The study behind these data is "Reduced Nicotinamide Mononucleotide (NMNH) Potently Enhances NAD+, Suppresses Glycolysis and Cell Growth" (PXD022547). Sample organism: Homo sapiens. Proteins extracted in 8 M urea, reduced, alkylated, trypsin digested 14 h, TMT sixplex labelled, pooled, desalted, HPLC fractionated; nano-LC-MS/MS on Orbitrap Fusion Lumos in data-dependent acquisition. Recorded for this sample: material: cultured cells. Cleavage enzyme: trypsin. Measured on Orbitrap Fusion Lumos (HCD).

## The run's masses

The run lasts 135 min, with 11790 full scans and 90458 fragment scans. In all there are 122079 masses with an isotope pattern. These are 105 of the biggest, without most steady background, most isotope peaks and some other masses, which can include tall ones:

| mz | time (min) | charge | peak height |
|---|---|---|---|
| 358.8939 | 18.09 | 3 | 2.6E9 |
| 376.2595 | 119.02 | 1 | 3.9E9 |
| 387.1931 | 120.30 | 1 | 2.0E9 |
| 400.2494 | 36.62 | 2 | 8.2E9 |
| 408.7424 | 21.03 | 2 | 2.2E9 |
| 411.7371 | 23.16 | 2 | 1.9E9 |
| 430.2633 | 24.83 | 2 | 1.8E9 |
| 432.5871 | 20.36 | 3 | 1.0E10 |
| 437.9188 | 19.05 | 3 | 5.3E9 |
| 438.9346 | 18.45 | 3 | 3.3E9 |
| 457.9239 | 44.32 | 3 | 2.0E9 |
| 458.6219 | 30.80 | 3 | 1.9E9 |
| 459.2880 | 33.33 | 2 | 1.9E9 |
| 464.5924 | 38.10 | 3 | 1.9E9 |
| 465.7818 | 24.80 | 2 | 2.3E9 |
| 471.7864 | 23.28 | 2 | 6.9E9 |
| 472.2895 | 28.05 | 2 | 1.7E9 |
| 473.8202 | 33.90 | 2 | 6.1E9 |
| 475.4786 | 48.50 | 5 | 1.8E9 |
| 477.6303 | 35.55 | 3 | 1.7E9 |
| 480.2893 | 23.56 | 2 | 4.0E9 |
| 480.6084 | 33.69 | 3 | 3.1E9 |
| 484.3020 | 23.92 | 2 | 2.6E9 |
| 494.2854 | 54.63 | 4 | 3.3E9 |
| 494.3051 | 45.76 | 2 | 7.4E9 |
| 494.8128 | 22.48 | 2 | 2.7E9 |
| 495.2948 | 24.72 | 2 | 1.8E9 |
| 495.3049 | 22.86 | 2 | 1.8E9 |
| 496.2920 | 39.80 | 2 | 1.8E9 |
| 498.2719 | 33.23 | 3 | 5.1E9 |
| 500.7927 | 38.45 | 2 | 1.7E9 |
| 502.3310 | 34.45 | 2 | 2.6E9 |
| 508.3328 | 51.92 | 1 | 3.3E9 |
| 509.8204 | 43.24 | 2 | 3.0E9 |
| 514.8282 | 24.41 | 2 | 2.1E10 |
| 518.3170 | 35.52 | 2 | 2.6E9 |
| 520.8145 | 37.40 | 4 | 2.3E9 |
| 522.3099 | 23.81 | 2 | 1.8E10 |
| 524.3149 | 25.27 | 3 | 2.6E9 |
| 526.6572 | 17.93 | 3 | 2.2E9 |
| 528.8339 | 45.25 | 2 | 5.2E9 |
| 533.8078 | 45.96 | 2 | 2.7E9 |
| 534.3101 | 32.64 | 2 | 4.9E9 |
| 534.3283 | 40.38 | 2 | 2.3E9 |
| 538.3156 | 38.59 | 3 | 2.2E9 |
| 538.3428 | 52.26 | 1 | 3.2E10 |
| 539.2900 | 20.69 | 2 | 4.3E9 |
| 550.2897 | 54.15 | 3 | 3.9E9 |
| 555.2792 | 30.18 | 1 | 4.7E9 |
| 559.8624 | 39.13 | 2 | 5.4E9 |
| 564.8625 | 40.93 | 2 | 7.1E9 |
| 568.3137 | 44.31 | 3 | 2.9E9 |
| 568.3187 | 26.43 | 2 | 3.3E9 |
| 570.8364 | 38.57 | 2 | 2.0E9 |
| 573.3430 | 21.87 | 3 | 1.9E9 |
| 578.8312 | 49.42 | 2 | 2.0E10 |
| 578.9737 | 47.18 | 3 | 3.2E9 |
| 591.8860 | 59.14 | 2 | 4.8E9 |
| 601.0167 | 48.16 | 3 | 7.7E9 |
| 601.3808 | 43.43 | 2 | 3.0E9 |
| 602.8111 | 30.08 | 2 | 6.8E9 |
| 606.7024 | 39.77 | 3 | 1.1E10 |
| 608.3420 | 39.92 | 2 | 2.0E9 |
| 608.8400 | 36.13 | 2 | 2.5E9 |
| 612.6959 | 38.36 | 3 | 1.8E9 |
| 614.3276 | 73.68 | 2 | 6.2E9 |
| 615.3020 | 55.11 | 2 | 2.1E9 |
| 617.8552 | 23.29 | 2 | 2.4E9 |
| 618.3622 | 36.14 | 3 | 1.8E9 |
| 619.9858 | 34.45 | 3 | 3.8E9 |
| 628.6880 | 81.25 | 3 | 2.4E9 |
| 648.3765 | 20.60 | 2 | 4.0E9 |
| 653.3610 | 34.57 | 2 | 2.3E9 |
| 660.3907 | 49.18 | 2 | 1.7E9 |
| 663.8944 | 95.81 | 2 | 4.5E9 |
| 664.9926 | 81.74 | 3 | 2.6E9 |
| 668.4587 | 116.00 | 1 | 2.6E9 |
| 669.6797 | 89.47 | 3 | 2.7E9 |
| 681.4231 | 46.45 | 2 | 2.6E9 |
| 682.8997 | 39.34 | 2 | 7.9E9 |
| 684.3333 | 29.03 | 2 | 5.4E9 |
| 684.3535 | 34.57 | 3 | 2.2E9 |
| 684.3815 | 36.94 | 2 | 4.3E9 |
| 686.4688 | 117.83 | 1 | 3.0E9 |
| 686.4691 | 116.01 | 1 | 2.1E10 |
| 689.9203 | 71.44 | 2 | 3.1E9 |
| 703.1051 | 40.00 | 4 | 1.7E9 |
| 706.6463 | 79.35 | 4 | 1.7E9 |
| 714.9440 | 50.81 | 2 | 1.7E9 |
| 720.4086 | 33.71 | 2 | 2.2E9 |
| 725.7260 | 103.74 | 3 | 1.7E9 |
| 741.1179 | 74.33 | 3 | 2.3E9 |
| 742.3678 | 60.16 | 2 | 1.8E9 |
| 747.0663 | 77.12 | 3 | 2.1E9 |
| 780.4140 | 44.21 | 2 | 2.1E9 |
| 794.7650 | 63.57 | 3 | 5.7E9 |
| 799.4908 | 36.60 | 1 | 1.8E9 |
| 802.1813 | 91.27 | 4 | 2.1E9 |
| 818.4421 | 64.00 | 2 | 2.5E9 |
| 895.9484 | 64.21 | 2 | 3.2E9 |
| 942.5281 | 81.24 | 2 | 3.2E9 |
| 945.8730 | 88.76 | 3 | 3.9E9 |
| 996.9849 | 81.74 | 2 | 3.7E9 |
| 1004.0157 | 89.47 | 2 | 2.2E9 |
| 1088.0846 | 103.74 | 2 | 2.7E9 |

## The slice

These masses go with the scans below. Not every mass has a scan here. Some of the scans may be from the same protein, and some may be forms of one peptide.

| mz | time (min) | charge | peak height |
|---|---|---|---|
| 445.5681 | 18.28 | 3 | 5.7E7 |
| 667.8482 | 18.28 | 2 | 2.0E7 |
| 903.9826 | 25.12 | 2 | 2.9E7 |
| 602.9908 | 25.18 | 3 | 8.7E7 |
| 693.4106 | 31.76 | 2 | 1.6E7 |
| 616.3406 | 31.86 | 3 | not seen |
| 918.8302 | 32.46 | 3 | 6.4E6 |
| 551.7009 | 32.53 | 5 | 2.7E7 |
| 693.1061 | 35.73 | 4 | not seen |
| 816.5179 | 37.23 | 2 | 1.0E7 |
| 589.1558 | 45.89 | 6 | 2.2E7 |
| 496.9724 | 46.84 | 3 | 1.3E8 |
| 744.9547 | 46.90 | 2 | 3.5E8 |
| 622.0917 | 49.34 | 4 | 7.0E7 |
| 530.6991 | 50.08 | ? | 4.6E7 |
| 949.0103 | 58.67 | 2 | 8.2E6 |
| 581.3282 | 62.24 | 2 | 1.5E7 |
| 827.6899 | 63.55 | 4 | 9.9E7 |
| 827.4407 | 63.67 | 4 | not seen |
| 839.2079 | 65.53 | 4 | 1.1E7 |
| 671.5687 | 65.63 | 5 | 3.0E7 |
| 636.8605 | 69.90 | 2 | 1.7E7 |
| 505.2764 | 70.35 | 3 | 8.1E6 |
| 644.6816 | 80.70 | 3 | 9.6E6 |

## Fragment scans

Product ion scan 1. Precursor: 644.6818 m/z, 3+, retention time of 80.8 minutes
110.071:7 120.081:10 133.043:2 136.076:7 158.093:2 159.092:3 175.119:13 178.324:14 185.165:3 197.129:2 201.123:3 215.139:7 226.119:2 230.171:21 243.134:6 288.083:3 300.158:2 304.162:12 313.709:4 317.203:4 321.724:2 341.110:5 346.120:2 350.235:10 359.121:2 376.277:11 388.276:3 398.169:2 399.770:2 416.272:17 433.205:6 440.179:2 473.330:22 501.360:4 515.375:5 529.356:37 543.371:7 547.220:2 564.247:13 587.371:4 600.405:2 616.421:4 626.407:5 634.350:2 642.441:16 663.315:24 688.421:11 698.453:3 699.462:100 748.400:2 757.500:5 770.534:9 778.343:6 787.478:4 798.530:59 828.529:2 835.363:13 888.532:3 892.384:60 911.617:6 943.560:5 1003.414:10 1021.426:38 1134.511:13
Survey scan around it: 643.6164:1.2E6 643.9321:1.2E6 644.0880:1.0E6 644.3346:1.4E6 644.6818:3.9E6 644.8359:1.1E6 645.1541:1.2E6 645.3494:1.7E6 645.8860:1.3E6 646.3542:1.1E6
Candidate: (+229.16)-SVIIGVIEGGDVMEER (confidence 99%)
Source protein: Queuine tRNA-ribosyltransferase accessory subunit 2 (QTRT2, Q9H974)
Peaks accounted for: 175.119 y1 | 304.162 y2 | 433.205 y3 | 564.247 y4 | 663.315 y5 | 778.343 y6 | 835.363 y7 | 892.384 y8 | 1021.426 y9 | 1134.511 y10 | 317.203 b1 | 416.272 b2 | 529.356 b3 | 642.441 b4 | 699.462 b5 | 798.530 b6 | 911.617 b7 | 158.093 y1-NH3 | 547.220 y4-NH3 | 1003.414 y9-H2O | 388.276 a2 | 501.360 a3 | 770.534 a6 | 215.139 IE-CO internal | 243.134 IE internal | 300.158 IEG internal | 359.121 EGGD internal | 230.171 tag ion

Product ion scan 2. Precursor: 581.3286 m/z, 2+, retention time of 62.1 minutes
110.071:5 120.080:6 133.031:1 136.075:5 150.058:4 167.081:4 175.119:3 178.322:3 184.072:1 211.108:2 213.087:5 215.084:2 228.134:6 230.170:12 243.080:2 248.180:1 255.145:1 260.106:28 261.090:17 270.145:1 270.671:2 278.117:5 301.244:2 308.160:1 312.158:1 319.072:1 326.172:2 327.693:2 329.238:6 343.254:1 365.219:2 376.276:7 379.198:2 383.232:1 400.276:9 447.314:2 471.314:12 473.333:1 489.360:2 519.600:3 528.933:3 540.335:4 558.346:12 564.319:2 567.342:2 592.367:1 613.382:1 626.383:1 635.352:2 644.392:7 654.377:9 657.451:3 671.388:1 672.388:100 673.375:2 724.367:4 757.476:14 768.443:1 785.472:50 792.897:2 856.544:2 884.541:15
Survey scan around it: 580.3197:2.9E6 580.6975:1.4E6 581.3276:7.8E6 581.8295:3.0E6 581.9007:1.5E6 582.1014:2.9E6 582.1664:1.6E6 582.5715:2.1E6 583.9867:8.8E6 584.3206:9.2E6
Candidate: (+229.16)-VAASNIVQM (confidence 99%)
Source protein: Proteasome subunit beta type-2 (PSMB2, P49721)
Peaks accounted for: 150.058 y1 | 278.117 y2 | 329.238 b1 | 400.276 b2 | 471.314 b3 | 558.346 b4 | 672.388 b5 | 785.472 b6 | 884.541 b7 | 260.106 y2-H2O | 261.090 y2-NH3 | 540.335 b4-H2O | 654.377 b5-H2O | 768.443 b6-NH3 | 301.244 a1 | 644.392 a5 | 757.476 a6 | 856.544 a7 | 228.134 NI internal | 230.170 tag ion

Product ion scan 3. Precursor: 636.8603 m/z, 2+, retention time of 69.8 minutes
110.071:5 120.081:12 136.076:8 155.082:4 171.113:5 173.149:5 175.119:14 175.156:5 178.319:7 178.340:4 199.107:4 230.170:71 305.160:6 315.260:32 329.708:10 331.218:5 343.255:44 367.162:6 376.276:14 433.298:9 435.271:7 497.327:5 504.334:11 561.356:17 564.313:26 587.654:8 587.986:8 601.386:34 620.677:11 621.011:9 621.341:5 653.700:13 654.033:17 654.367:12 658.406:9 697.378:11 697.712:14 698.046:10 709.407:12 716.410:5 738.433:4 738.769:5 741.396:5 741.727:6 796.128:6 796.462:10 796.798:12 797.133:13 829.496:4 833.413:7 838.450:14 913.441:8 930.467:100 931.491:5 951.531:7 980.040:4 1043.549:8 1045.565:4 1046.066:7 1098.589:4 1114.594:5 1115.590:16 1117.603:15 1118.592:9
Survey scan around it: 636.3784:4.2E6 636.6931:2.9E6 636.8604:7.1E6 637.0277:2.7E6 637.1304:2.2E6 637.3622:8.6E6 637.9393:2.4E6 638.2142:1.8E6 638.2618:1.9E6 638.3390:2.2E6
Candidate: (+229.16)-LPGPDELFR (confidence 99%)
Source protein: UPF0690 protein C1orf52 (C1orf52, Q8N6N3)
Peaks accounted for: 175.119 y1 | 435.271 y3 | 564.313 y4 | 833.413 y7 | 930.467 y8 | 343.255 b1 | 497.327 b3 | 709.407 b5 | 838.450 b6 | 951.531 b7 | 305.160 y2-NH3 | 913.441 y8-NH3 | 315.260 a1 | 367.162 PGPD internal | 120.081 Imm-F | 230.170 tag ion

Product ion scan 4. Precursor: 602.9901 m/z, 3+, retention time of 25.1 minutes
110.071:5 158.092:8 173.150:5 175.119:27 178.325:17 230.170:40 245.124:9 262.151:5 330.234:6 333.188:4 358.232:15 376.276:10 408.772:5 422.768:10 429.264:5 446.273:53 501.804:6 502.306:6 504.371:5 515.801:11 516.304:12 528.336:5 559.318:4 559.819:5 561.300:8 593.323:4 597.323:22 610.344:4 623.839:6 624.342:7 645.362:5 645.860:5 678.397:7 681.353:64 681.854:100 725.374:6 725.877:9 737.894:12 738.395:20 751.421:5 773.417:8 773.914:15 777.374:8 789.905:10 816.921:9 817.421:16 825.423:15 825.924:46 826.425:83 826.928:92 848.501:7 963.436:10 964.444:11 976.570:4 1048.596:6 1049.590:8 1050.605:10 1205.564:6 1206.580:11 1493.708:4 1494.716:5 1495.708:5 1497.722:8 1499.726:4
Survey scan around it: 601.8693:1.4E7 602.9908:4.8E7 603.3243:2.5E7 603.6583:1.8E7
Candidate: (+229.16)-QK(+229.16)EGESEDLASR (confidence 99%)
Source protein: Golgin subfamily A member 2 (GOLGA2, Q08379)
Peaks accounted for: 175.119 y1 | 262.151 y2 | 333.188 y3 | 446.273 y4 | 561.300 y5 | 777.374 y7 | 963.436 y9 | 725.374 y11(2+) | 358.232 b1 | 422.768 b3(2+) | 515.801 b5(2+) | 559.318 b6(2+) | 623.839 b7(2+) | 681.353 b8(2+) | 737.894 b9(2+) | 773.417 b10(2+) | 816.921 b11(2+) | 158.092 y1-NH3 | 245.124 y2-NH3 | 330.234 a1 | 230.170 tag ion | 516.304 b5(2+) isotope | 559.819 b6(2+) isotope | 624.342 b7(2+) isotope | 681.854 b8(2+) isotope | 725.877 y11(2+) isotope | 738.395 b9(2+) isotope | 817.421 b11(2+) isotope | 964.444 y9 isotope

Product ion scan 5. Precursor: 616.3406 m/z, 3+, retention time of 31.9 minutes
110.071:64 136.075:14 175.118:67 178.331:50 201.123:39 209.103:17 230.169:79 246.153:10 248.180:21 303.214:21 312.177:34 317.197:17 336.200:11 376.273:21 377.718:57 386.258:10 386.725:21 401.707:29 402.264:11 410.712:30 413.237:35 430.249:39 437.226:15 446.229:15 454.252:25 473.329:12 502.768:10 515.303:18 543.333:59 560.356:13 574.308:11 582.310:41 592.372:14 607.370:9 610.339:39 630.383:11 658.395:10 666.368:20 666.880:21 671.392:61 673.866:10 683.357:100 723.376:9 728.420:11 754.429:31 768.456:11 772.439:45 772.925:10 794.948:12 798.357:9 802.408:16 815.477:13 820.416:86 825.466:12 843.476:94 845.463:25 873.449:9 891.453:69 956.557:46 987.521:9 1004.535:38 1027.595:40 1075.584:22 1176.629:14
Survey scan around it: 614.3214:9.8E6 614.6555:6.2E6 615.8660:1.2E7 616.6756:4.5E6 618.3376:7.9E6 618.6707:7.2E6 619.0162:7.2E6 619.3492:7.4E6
Candidate: (+229.16)-AELQTALAHTQHAAR (confidence 99%)
Source protein: Golgin subfamily A member 2 (GOLGA2, Q08379)
Peaks accounted for: 175.118 y1 | 246.153 y2 | 454.252 y4 | 582.310 y5 | 683.357 y6 | 820.416 y7 | 410.712 y7(2+) | 891.453 y8 | 446.229 y8(2+) | 1004.535 y9 | 502.768 y9(2+) | 1075.584 y10 | 1176.629 y11 | 430.249 b2 | 543.333 b3 | 671.392 b4 | 772.439 b5 | 843.476 b6 | 956.557 b7 | 1027.595 b8 | 437.226 y4-NH3 | 802.408 y7-H2O | 401.707 y7-H2O(2+) | 873.449 y8-H2O | 754.429 b5-H2O | 825.466 b6-H2O | 815.477 a6 | 610.339 precursor-H2O(3+) | 209.103 AH internal | 110.071 Imm-H | 230.169 tag ion

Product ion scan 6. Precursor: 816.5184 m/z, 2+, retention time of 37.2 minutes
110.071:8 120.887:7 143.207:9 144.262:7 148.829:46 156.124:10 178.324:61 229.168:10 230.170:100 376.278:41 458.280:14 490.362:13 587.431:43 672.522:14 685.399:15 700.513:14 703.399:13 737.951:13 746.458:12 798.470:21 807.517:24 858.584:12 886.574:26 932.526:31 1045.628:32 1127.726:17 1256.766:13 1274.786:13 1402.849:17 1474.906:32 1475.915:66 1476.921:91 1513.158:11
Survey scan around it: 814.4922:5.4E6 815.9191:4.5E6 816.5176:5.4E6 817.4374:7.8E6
Candidate: (+229.16)-K(+229.16)LGELQEK(+229.16) (confidence 98%)
Source protein: Golgin subfamily A member 2 (GOLGA2, Q08379)
Peaks accounted for: 376.278 y1 | 746.458 y4 | 932.526 y6 | 1045.628 y7 | 587.431 b1 | 700.513 b2 | 886.574 b4 | 1127.726 b6 | 1256.766 b7 | 672.522 a2 | 858.584 a4 | 807.517 precursor-H2O(2+) | 230.170 tag ion

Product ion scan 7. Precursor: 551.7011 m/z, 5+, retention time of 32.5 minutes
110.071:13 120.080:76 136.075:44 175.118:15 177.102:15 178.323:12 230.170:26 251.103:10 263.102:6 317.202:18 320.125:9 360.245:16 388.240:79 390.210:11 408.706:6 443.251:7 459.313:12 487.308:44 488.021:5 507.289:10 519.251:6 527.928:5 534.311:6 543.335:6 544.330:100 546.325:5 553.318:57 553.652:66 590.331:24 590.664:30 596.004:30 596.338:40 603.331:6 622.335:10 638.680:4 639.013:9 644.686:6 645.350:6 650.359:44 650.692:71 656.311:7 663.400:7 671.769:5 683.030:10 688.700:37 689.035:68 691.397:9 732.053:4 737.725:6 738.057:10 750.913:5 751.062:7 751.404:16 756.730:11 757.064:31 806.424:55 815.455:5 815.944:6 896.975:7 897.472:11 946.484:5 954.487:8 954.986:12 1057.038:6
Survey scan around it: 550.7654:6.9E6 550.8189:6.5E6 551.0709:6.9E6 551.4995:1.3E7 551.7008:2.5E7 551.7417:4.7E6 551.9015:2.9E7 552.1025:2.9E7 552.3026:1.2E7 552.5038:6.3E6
Candidate: (+229.16)-SAVGFDYQGK(+229.16)TEK(+229.16)HESQR (confidence 99%)
Source protein: Src substrate cortactin (CTTN, Q14247)
Peaks accounted for: 175.118 y1 | 390.210 y3 | 519.251 y4 | 656.311 y5 | 507.289 y6(2+) | 622.335 y8(2+) | 534.311 y9(3+) | 553.318 y10(3+) | 596.004 y11(3+) | 650.359 y12(3+) | 688.700 y13(3+) | 737.725 y14(3+) | 756.730 y15(3+) | 317.202 b1 | 388.240 b2 | 487.308 b3 | 544.330 b4 | 691.397 b5 | 806.424 b6 | 360.245 a2 | 459.313 a3 | 663.400 a5 | 263.102 FD internal | 320.125 GFD internal | 110.071 Imm-H | 120.080 Imm-F | 136.075 Imm-Y | 230.170 tag ion | 553.652 y10(3+) isotope | 596.338 y11(3+) isotope | 650.692 y12(3+) isotope | 689.035 y13(3+) isotope | 738.057 y14(3+) isotope

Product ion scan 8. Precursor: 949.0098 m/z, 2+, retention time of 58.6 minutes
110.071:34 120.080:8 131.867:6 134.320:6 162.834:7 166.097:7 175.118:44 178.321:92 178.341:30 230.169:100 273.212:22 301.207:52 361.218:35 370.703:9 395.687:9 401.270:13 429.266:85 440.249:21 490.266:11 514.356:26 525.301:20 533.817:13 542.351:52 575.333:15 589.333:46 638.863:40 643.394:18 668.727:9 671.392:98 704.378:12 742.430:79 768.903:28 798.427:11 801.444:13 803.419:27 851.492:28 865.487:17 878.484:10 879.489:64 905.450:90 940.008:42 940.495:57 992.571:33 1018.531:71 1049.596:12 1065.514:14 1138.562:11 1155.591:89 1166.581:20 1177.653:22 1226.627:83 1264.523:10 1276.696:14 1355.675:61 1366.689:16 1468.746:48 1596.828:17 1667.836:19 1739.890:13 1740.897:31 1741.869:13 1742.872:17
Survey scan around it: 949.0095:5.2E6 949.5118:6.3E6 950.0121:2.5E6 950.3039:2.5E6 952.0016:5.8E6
Candidate: (+229.16)-AQLEAHLGQVMESVR (confidence 99%)
Source protein: Golgin subfamily A member 2 (GOLGA2, Q08379)
Peaks accounted for: 175.118 y1 | 361.218 y3 | 490.266 y4 | 905.450 y8 | 1018.531 y9 | 1155.591 y10 | 1226.627 y11 | 1355.675 y12 | 1468.746 y13 | 1596.828 y14 | 301.207 b1 | 429.266 b2 | 542.351 b3 | 671.392 b4 | 742.430 b5 | 879.489 b6 | 992.571 b7 | 1049.596 b8 | 525.301 b8(2+) | 1177.653 b9 | 589.333 b9(2+) | 638.863 b10(2+) | 704.378 b11(2+) | 768.903 b12(2+) | 1138.562 y10-NH3 | 803.419 b13-H2O(2+) | 273.212 a1 | 401.270 a2 | 514.356 a3 | 643.394 a4 | 851.492 a6 | 940.008 precursor-H2O(2+) | 940.495 precursor-NH3(2+) | 110.071 Imm-H | 230.169 tag ion

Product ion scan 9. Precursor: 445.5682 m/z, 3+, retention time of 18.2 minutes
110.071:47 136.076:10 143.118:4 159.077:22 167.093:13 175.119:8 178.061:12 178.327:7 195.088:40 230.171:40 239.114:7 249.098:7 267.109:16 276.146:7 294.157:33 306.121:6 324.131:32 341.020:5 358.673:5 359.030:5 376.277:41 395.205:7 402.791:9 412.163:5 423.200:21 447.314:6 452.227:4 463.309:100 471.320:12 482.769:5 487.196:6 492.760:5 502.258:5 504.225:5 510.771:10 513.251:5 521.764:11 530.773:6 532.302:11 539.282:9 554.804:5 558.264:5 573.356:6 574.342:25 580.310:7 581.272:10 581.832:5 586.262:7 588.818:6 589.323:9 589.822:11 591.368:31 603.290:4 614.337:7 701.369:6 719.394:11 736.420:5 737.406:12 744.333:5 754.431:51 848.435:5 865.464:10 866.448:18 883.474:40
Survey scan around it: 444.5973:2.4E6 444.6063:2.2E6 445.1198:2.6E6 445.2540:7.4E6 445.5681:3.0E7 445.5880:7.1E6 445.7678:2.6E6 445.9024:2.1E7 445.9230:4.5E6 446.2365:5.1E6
Candidate: SAVGHEYQSK(+229.16) (confidence 99%)
Source protein: Src substrate cortactin (CTTN, Q14247)
Peaks accounted for: 376.277 y1 | 463.309 y2 | 591.368 y3 | 754.431 y4 | 883.474 y5 | 510.771 y6(2+) | 539.282 y7(2+) | 588.818 y8(2+) | 159.077 b2 | 452.227 b5 | 581.272 b6 | 744.333 b7 | 573.356 y3-H2O | 574.342 y3-NH3 | 736.420 y4-H2O | 737.406 y4-NH3 | 865.464 y5-H2O | 866.448 y5-NH3 | 502.258 y6-NH3(2+) | 530.773 y7-NH3(2+) | 167.093 GH-CO internal | 195.088 GH internal | 239.114 HE-CO internal | 249.098 HE-H2O internal | 267.109 HE internal | 294.157 VGH internal | 306.121 GHE-H2O internal | 324.131 GHE internal | 423.200 VGHE internal | 487.196 GHEY internal | 110.071 Imm-H | 136.076 Imm-Y | 230.171 tag ion

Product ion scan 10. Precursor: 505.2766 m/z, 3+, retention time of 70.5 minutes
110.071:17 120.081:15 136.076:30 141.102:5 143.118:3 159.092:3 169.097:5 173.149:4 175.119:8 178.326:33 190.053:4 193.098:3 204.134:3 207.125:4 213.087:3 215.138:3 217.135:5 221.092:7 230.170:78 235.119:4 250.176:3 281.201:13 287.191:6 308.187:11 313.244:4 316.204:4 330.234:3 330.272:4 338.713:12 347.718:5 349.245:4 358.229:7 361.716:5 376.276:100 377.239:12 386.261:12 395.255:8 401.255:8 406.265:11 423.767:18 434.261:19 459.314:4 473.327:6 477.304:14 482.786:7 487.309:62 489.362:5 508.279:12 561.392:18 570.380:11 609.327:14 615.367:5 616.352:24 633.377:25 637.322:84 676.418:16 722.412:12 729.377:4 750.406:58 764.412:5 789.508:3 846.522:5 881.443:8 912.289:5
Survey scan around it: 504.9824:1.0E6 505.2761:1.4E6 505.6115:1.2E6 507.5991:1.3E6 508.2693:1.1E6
Candidate: (+229.16)-FMELMQEK(+229.16) (confidence 99%)
Source protein: Golgin subfamily A member 2 (GOLGA2, Q08379)
Peaks accounted for: 376.276 y1 | 633.377 y3 | 764.412 y4 | 377.239 b1 | 508.279 b2 | 637.322 b3 | 750.406 b4 | 881.443 b5 | 487.309 y2-H2O | 615.367 y3-H2O | 616.352 y3-NH3 | 308.187 y3-H2O(2+) | 349.245 a1 | 609.327 a3 | 722.412 a4 | 120.081 Imm-F | 230.170 tag ion

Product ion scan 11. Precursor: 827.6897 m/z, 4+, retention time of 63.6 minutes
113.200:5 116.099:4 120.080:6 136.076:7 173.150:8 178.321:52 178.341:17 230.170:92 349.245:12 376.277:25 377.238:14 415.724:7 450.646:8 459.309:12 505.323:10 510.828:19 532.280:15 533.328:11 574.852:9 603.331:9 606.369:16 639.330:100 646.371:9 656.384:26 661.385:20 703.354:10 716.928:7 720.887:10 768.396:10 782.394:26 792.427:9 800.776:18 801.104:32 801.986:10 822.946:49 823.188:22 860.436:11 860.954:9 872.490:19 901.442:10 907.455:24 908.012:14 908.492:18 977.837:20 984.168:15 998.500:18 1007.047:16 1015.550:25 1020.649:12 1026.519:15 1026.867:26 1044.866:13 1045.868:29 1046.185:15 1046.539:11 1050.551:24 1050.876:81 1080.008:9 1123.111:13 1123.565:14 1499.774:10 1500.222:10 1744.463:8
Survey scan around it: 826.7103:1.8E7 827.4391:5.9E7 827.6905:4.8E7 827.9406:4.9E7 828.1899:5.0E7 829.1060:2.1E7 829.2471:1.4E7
Candidate: (+229.16)-FGVQMDRVDQSAVGFEYQGK(+229.16)TEK(+229.16) picked at isotope +1 (confidence 99%)
Source protein: Src substrate cortactin (CTTN, Q14247)
Peaks accounted for: 376.277 y1 | 505.323 y2 | 606.369 y3 | 1020.649 y5 | 510.828 y5(2+) | 574.852 y6(2+) | 656.384 y7(2+) | 822.946 y10(2+) | 872.490 y11(2+) | 908.012 y12(2+) | 1015.550 y14(2+) | 800.776 y17(3+) | 377.238 b1 | 533.328 b3 | 661.385 b4 | 792.427 b5 | 907.455 b6 | 532.280 b7(2+) | 639.330 b9(2+) | 703.354 b10(2+) | 782.394 b12(2+) | 860.436 b14(2+) | 998.500 b16(2+) | 1080.008 b17(2+) | 977.837 b22(3+) | 1007.047 y14-NH3(2+) | 1046.539 b7-NH3 | 349.245 a1 | 823.188 precursor-NH3(4+) | 120.080 Imm-F | 136.076 Imm-Y | 230.170 tag ion | 801.104 y17(3+) isotope

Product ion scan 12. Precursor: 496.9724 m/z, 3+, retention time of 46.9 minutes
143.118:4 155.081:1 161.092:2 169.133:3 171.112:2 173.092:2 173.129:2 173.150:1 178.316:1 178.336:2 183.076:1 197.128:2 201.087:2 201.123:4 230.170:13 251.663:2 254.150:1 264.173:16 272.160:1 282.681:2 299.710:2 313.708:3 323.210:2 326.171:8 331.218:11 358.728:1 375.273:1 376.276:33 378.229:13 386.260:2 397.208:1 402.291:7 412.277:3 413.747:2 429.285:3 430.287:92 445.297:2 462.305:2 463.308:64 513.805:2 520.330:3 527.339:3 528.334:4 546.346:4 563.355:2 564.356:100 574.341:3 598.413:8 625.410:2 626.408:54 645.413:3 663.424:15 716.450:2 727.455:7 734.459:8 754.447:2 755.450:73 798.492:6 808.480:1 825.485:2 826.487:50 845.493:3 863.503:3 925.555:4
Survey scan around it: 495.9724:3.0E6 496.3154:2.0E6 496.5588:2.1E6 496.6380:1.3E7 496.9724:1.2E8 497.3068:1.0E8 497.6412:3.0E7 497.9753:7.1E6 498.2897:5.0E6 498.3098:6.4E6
Candidate: (+229.16)-TVPVEAVTSK(+229.16) (confidence 99%)
Source protein: Src substrate cortactin (CTTN, Q14247)
Peaks accounted for: 376.276 y1 | 463.308 y2 | 564.356 y3 | 282.681 y3(2+) | 663.424 y4 | 734.459 y5 | 863.503 y6 | 331.218 b1 | 430.287 b2 | 527.339 b3 | 626.408 b4 | 755.450 b5 | 826.487 b6 | 925.555 b7 | 445.297 y2-H2O | 546.346 y3-H2O | 645.413 y4-H2O | 323.210 y4-H2O(2+) | 716.450 y5-H2O | 358.728 y5-H2O(2+) | 845.493 y6-H2O | 412.277 b2-H2O | 808.480 b6-H2O | 402.291 a2 | 598.413 a4 | 727.455 a5 | 798.492 a6 | 143.118 AV-CO internal | 169.133 VP-CO internal | 171.112 AV internal | 173.092 EA-CO internal | 173.129 VT-CO internal | 183.076 EA-H2O internal | 197.128 VP internal | 201.087 EA internal | 201.123 VT internal | 254.150 AVT-H2O internal | 272.160 AVT internal | 326.171 PVE internal | 397.208 PVEA internal | 230.170 tag ion

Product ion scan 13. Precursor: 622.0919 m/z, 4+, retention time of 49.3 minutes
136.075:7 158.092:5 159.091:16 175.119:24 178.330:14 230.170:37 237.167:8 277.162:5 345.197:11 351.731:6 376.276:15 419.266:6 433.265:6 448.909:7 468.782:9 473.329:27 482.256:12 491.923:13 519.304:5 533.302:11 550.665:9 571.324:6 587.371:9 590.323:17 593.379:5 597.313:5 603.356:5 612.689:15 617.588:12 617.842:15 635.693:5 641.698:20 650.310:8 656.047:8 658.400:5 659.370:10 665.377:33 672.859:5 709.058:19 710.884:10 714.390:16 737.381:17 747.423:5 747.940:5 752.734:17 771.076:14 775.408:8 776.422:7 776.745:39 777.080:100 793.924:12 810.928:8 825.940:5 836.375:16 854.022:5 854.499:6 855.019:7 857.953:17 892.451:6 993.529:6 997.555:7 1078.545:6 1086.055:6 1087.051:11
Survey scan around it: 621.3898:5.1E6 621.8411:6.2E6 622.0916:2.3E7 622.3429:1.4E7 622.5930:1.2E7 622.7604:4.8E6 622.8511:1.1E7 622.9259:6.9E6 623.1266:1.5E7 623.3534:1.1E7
Candidate: (+229.16)-DK(+229.16)YAENLK(+229.16)GESAMWR (confidence 99%)
Source protein: Golgin subfamily A member 2 (GOLGA2, Q08379)
Peaks accounted for: 175.119 y1 | 650.310 y5 | 836.375 y7 | 597.313 y8(2+) | 710.884 y10(2+) | 775.408 y11(2+) | 810.928 y12(2+) | 892.451 y13(2+) | 714.390 y14(3+) | 345.197 b1 | 351.731 b2(2+) | 433.265 b3(2+) | 468.782 b4(2+) | 533.302 b5(2+) | 590.323 b6(2+) | 550.665 b8(3+) | 612.689 b10(3+) | 641.698 b11(3+) | 997.555 b12(2+) | 665.377 b12(3+) | 709.058 b13(3+) | 771.076 b14(3+) | 158.092 y1-NH3 | 617.588 precursor-H2O(4+) | 617.842 precursor-NH3(4+) | 136.075 Imm-Y | 159.091 Imm-W | 230.170 tag ion

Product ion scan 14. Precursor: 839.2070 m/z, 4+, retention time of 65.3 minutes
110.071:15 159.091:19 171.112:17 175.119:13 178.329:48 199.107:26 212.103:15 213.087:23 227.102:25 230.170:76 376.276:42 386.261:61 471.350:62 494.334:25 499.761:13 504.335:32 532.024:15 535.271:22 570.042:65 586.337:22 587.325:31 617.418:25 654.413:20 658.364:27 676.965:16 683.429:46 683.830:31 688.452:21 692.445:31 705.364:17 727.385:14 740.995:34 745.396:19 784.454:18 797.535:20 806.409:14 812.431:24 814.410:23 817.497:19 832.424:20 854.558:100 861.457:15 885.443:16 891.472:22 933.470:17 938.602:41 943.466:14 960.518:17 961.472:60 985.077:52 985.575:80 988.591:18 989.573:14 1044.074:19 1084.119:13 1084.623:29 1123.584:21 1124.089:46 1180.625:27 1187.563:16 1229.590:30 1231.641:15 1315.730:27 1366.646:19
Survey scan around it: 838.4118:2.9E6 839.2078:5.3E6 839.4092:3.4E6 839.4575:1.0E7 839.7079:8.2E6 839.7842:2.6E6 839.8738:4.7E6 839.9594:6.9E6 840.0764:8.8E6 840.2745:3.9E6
Candidate: (+229.16)-DLEASSEPEPTPGAAK(+229.16)PETPQAPPLLPR (confidence 90%)
Source protein: Synaptojanin-2 (SYNJ2, O15056)
Peaks accounted for: 175.119 y1 | 692.445 y6 | 988.591 y9 | 1315.730 y12 | 985.077 y17(2+) | 1084.119 y19(2+) | 587.325 b3 | 658.364 b4 | 745.396 b5 | 832.424 b6 | 961.472 b7 | 1187.563 b9 | 727.385 b5-H2O | 814.410 b6-H2O | 943.466 b7-H2O | 1124.089 b18-H2O(2+) | 933.470 a7 | 654.413 PGAAK(+229.16) internal | 230.170 tag ion | 985.575 y17(2+) isotope | 1084.623 y19(2+) isotope

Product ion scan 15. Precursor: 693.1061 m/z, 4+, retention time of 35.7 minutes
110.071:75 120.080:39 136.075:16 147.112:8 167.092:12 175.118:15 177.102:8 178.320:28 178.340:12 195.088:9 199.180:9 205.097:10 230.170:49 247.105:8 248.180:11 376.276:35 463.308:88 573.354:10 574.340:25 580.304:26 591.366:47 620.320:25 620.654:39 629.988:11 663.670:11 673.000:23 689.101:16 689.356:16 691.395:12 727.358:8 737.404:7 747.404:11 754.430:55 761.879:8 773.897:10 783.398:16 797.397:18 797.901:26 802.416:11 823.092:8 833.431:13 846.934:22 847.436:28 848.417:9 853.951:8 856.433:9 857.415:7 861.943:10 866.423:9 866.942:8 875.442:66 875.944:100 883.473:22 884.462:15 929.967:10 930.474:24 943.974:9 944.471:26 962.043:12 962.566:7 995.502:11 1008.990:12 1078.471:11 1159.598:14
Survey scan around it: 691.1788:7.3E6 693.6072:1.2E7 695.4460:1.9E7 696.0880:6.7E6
Relative to scan 9, the neutral mass is about 1434.71 Da heavier. Shared peaks include scan 9's y1, y2, y3, y4 and y5.
Candidate: FGVEQDRMDK(+229.16)SAVGHEYQSK(+229.16) (confidence 99%)
Source protein: Src substrate cortactin (CTTN, Q14247)
Peaks accounted for: 376.276 y1 | 463.308 y2 | 591.366 y3 | 754.430 y4 | 883.473 y5 | 205.097 b2 | 1078.471 b9 | 761.879 b11(2+) | 797.397 b12(2+) | 846.934 b13(2+) | 875.442 b14(2+) | 943.974 b15(2+) | 573.354 y3-H2O | 574.340 y3-NH3 | 737.404 y4-NH3 | 1159.598 y8-NH3 | 580.304 y8-NH3(2+) | 177.102 a2 | 167.092 GH-CO internal | 195.088 GH internal | 110.071 Imm-H | 120.080 Imm-F | 136.075 Imm-Y | 230.170 tag ion | 797.901 b12(2+) isotope | 847.436 b13(2+) isotope | 875.944 b14(2+) isotope

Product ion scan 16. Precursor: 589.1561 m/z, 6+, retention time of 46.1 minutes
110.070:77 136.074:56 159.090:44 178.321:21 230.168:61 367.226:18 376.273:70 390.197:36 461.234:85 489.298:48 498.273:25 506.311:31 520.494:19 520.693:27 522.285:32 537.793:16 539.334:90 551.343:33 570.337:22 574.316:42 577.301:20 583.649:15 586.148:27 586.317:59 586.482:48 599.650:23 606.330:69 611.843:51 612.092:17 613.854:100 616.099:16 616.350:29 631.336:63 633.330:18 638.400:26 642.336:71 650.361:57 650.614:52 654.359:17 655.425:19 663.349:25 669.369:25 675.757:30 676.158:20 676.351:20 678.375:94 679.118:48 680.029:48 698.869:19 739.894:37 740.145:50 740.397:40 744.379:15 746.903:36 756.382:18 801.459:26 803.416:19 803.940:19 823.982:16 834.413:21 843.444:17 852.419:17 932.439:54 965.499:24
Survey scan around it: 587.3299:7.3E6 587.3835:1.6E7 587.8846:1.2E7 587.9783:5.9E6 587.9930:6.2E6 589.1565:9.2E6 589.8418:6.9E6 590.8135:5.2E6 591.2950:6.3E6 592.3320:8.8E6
Candidate: (+229.16)-C(+57.02)ALGWDHQEK(+229.16)LQLHESQK(+229.16)DYK(+229.16) (confidence 99%)
Source protein: Src substrate cortactin (CTTN, Q14247)
Peaks accounted for: 376.273 y1 | 539.334 y2 | 654.359 y3 | 506.311 y4(2+) | 570.337 y5(2+) | 613.854 y6(2+) | 678.375 y7(2+) | 746.903 y8(2+) | 498.273 y8(3+) | 616.350 y11(3+) | 390.197 b1 | 461.234 b2 | 574.316 b3 | 631.336 b4 | 932.439 b6 | 599.650 b11(3+) | 642.336 b12(3+) | 680.029 b13(3+) | 669.369 y7-H2O(2+) | 586.148 precursor-H2O(6+) | 586.317 precursor-NH3(6+) | 110.070 Imm-H | 136.074 Imm-Y | 159.090 Imm-W | 230.168 tag ion | 586.482 precursor-NH3(6+) isotope

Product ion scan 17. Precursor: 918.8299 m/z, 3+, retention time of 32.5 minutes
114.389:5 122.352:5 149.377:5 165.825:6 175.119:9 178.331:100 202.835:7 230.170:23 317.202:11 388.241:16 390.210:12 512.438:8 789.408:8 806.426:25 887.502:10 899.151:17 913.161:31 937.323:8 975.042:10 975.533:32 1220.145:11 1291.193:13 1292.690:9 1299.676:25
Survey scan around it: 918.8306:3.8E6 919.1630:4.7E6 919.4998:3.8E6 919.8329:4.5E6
The same neutral mass as scan 7, at another charge and at about the same time. The peaks in common include scan 7's b1, b2, b6, y1 and y3.
Candidate: (+229.16)-SAVGFDYQGK(+229.16)TEK(+229.16)HESQR (confidence 90%)
Source protein: Src substrate cortactin (CTTN, Q14247)
Peaks accounted for: 175.119 y1 | 390.210 y3 | 975.042 y12(2+) | 317.202 b1 | 388.241 b2 | 806.426 b6 | 913.161 precursor-NH3(3+) | 230.170 tag ion

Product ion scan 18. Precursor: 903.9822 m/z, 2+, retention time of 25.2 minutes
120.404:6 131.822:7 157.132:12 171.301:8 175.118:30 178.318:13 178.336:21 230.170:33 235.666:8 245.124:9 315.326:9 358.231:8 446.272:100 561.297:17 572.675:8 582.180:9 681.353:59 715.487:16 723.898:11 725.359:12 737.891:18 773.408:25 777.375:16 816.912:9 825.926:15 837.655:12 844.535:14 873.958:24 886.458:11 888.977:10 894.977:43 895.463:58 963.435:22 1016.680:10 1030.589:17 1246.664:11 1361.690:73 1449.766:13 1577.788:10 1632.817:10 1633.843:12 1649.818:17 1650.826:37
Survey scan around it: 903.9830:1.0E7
Same neutral mass as scan 4, at another charge and at about the same time. The peaks in common include that scan's b10(2+), b11(2+), y1, y4, y5, y7, y9 and y11(2+).
Candidate: (+229.16)-QK(+229.16)EGESEDLASR (confidence 99%)
Source protein: Golgin subfamily A member 2 (GOLGA2, Q08379)
Peaks accounted for: 175.118 y1 | 446.272 y4 | 561.297 y5 | 777.375 y7 | 963.435 y9 | 725.359 y11(2+) | 358.231 b1 | 715.487 b2 | 844.535 b3 | 1030.589 b5 | 1246.664 b7 | 1361.690 b8 | 681.353 b8(2+) | 737.891 b9(2+) | 773.408 b10(2+) | 1632.817 b11 | 816.912 b11(2+) | 245.124 y2-NH3 | 894.977 precursor-H2O(2+) | 895.463 precursor-NH3(2+) | 230.170 tag ion

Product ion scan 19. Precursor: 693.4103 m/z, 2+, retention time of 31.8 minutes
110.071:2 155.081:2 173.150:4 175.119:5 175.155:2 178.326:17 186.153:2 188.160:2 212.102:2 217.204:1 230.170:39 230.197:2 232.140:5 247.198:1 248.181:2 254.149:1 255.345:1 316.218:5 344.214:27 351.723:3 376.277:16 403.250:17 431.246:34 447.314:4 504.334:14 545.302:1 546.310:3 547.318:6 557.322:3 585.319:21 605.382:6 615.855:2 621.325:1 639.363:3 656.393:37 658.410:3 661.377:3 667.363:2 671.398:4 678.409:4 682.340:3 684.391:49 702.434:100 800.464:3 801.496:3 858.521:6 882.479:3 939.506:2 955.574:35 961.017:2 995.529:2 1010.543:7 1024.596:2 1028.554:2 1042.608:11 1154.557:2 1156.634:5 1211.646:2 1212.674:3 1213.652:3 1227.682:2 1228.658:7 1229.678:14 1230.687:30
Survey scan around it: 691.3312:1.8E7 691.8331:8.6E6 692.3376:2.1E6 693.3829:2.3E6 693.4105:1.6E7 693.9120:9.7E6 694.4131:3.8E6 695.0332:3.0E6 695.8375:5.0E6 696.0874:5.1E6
Candidate: (+229.16)-NSPGVPTGAK(+229.16) (confidence 99%)
Source protein: Golgin subfamily A member 2 (GOLGA2, Q08379)
Peaks accounted for: 376.277 y1 | 447.314 y2 | 504.334 y3 | 605.382 y4 | 702.434 y5 | 351.723 y5(2+) | 801.496 y6 | 858.521 y7 | 955.574 y8 | 1042.608 y9 | 344.214 b1 | 431.246 b2 | 585.319 b4 | 684.391 b5 | 882.479 b7 | 939.506 b8 | 1010.543 b9 | 1024.596 y9-H2O | 667.363 b5-NH3 | 316.218 a1 | 403.250 a2 | 557.322 a4 | 656.393 a5 | 155.081 PG internal | 254.149 PGV internal | 230.170 tag ion

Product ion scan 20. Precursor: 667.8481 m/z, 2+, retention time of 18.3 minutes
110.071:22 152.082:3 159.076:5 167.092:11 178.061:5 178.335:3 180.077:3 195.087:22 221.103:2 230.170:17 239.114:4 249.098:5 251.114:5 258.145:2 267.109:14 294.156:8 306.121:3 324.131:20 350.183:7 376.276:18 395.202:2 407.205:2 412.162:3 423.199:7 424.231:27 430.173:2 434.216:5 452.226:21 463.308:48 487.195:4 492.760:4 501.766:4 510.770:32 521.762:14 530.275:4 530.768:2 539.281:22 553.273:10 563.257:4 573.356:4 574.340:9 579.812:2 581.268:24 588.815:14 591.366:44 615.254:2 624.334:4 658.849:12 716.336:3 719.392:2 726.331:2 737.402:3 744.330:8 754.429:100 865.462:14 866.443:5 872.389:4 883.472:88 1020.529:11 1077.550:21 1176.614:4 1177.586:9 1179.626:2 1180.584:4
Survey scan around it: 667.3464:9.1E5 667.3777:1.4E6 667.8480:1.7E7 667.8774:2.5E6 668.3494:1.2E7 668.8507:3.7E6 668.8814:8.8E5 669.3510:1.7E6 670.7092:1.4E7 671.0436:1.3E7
Same neutral mass as scan 9, in a different charge state and at about the same time. The peaks in common include that scan's y1, y2, y3, y4, y5, y6(2+), y7(2+) and y8(2+).
Candidate: SAVGHEYQSK(+229.16) (confidence 99%)
Source protein: Src substrate cortactin (CTTN, Q14247)
Peaks accounted for: 376.276 y1 | 463.308 y2 | 591.366 y3 | 754.429 y4 | 883.472 y5 | 1020.529 y6 | 510.770 y6(2+) | 1077.550 y7 | 539.281 y7(2+) | 1176.614 y8 | 588.815 y8(2+) | 624.334 y9(2+) | 159.076 b2 | 258.145 b3 | 452.226 b5 | 581.268 b6 | 744.330 b7 | 872.389 b8 | 573.356 y3-H2O | 574.340 y3-NH3 | 737.402 y4-NH3 | 865.462 y5-H2O | 866.443 y5-NH3 | 501.766 y6-H2O(2+) | 530.275 y7-H2O(2+) | 530.768 y7-NH3(2+) | 579.812 y8-H2O(2+) | 434.216 b5-H2O | 563.257 b6-H2O | 424.231 a5 | 553.273 a6 | 716.336 a7 | 658.849 precursor-H2O(2+) | 167.092 GH-CO internal | 195.087 GH internal | 239.114 HE-CO internal | 249.098 HE-H2O internal | 267.109 HE internal | 294.156 VGH internal | 306.121 GHE-H2O internal | 324.131 GHE internal | 412.162 HEY-H2O internal | 423.199 VGHE internal | 430.173 HEY internal | 487.195 GHEY internal | 110.071 Imm-H | 230.170 tag ion

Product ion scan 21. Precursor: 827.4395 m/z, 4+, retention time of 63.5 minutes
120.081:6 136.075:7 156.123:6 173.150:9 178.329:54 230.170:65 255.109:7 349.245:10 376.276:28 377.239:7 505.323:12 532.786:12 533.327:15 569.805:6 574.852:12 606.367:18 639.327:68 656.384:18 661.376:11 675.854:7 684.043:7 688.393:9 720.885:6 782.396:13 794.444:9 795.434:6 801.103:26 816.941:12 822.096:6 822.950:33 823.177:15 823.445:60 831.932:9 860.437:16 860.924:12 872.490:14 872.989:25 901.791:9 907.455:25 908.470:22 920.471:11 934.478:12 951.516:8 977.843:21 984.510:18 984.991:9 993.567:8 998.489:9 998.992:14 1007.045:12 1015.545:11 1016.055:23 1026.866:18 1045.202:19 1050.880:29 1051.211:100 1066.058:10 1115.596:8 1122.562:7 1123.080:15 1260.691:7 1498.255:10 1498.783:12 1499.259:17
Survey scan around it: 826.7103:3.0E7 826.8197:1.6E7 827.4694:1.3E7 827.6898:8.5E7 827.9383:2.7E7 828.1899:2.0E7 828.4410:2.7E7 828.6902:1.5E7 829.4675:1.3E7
Candidate: (+229.16)-FGVQMDRVDQSAVGFEYQGK(+229.16)TEK(+229.16) (confidence 99%)
Source protein: Src substrate cortactin (CTTN, Q14247)
Peaks accounted for: 376.276 y1 | 505.323 y2 | 606.367 y3 | 574.852 y6(2+) | 656.384 y7(2+) | 794.444 y9(2+) | 822.950 y10(2+) | 872.490 y11(2+) | 951.516 y13(2+) | 1015.545 y14(2+) | 377.239 b1 | 533.327 b3 | 661.376 b4 | 907.455 b6 | 639.327 b9(2+) | 782.396 b12(2+) | 831.932 b13(2+) | 860.437 b14(2+) | 998.489 b16(2+) | 977.843 b22(3+) | 1007.045 y14-NH3(2+) | 349.245 a1 | 823.177 precursor-NH3(4+) | 120.081 Imm-F | 136.075 Imm-Y | 230.170 tag ion | 823.445 y10(2+) isotope | 872.989 y11(2+) isotope | 998.992 b16(2+) isotope | 1016.055 y14(2+) isotope

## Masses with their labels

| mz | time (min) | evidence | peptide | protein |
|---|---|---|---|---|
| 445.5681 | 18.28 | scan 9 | SAVGHEYQSK(+229.16) | CTTN |
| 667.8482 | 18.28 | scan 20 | SAVGHEYQSK(+229.16) | CTTN |
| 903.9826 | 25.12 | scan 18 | (+229.16)-QK(+229.16)EGESEDLASR | GOLGA2 |
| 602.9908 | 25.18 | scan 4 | (+229.16)-QK(+229.16)EGESEDLASR | GOLGA2 |
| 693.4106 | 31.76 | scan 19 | (+229.16)-NSPGVPTGAK(+229.16) | GOLGA2 |
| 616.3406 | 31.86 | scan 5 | (+229.16)-AELQTALAHTQHAAR | GOLGA2 |
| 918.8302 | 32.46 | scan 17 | (+229.16)-SAVGFDYQGK(+229.16)TEK(+229.16)HESQR | CTTN |
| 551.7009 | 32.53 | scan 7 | (+229.16)-SAVGFDYQGK(+229.16)TEK(+229.16)HESQR | CTTN |
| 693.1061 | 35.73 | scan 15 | FGVEQDRMDK(+229.16)SAVGHEYQSK(+229.16) | CTTN |
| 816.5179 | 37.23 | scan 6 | (+229.16)-K(+229.16)LGELQEK(+229.16) | GOLGA2 |
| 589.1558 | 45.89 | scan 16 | (+229.16)-C(+57.02)ALGWDHQEK(+229.16)LQLHESQK(+229.16)DYK(+229.16) | CTTN |
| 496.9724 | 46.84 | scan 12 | (+229.16)-TVPVEAVTSK(+229.16) | CTTN |
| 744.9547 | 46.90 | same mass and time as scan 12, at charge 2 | (+229.16)-TVPVEAVTSK(+229.16) | CTTN |
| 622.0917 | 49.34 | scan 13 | (+229.16)-DK(+229.16)YAENLK(+229.16)GESAMWR | GOLGA2 |
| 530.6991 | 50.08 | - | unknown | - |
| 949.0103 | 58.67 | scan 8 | (+229.16)-AQLEAHLGQVMESVR | GOLGA2 |
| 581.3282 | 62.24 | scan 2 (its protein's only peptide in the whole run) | (+229.16)-VAASNIVQM | PSMB2 (rests on one peptide) |
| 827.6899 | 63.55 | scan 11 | (+229.16)-FGVQMDRVDQSAVGFEYQGK(+229.16)TEK(+229.16) picked at isotope +1 | CTTN |
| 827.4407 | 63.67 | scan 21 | (+229.16)-FGVQMDRVDQSAVGFEYQGK(+229.16)TEK(+229.16) | CTTN |
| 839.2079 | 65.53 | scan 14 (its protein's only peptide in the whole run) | (+229.16)-DLEASSEPEPTPGAAK(+229.16)PETPQAPPLLPR | SYNJ2 (rests on one peptide) |
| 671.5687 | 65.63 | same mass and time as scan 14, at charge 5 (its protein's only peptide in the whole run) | (+229.16)-DLEASSEPEPTPGAAK(+229.16)PETPQAPPLLPR | SYNJ2 (rests on one peptide) |
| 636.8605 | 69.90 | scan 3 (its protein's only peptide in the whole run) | (+229.16)-LPGPDELFR | C1orf52 (rests on one peptide) |
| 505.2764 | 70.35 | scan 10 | (+229.16)-FMELMQEK(+229.16) | GOLGA2 |
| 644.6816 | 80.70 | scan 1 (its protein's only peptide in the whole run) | (+229.16)-SVIIGVIEGGDVMEER | QTRT2 (rests on one peptide) |

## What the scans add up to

- Scans 4, 5, 6, 8, 10, 13, 18 and 19: 7 peptides of Golgin subfamily A member 2 (GOLGA2, Q08379). These scans cover residues 36-45, 231-257, 373-387, 394-408, 583-590 and 812-819 of its 1002 residues.
- Scans 7, 9, 11, 12, 15, 16, 17, 20 and 21: 6 peptides of Src substrate cortactin (CTTN, Q14247). These scans cover residues 88-107, 125-147, 172-189, 246-266 and 337-346 of its 550 residues.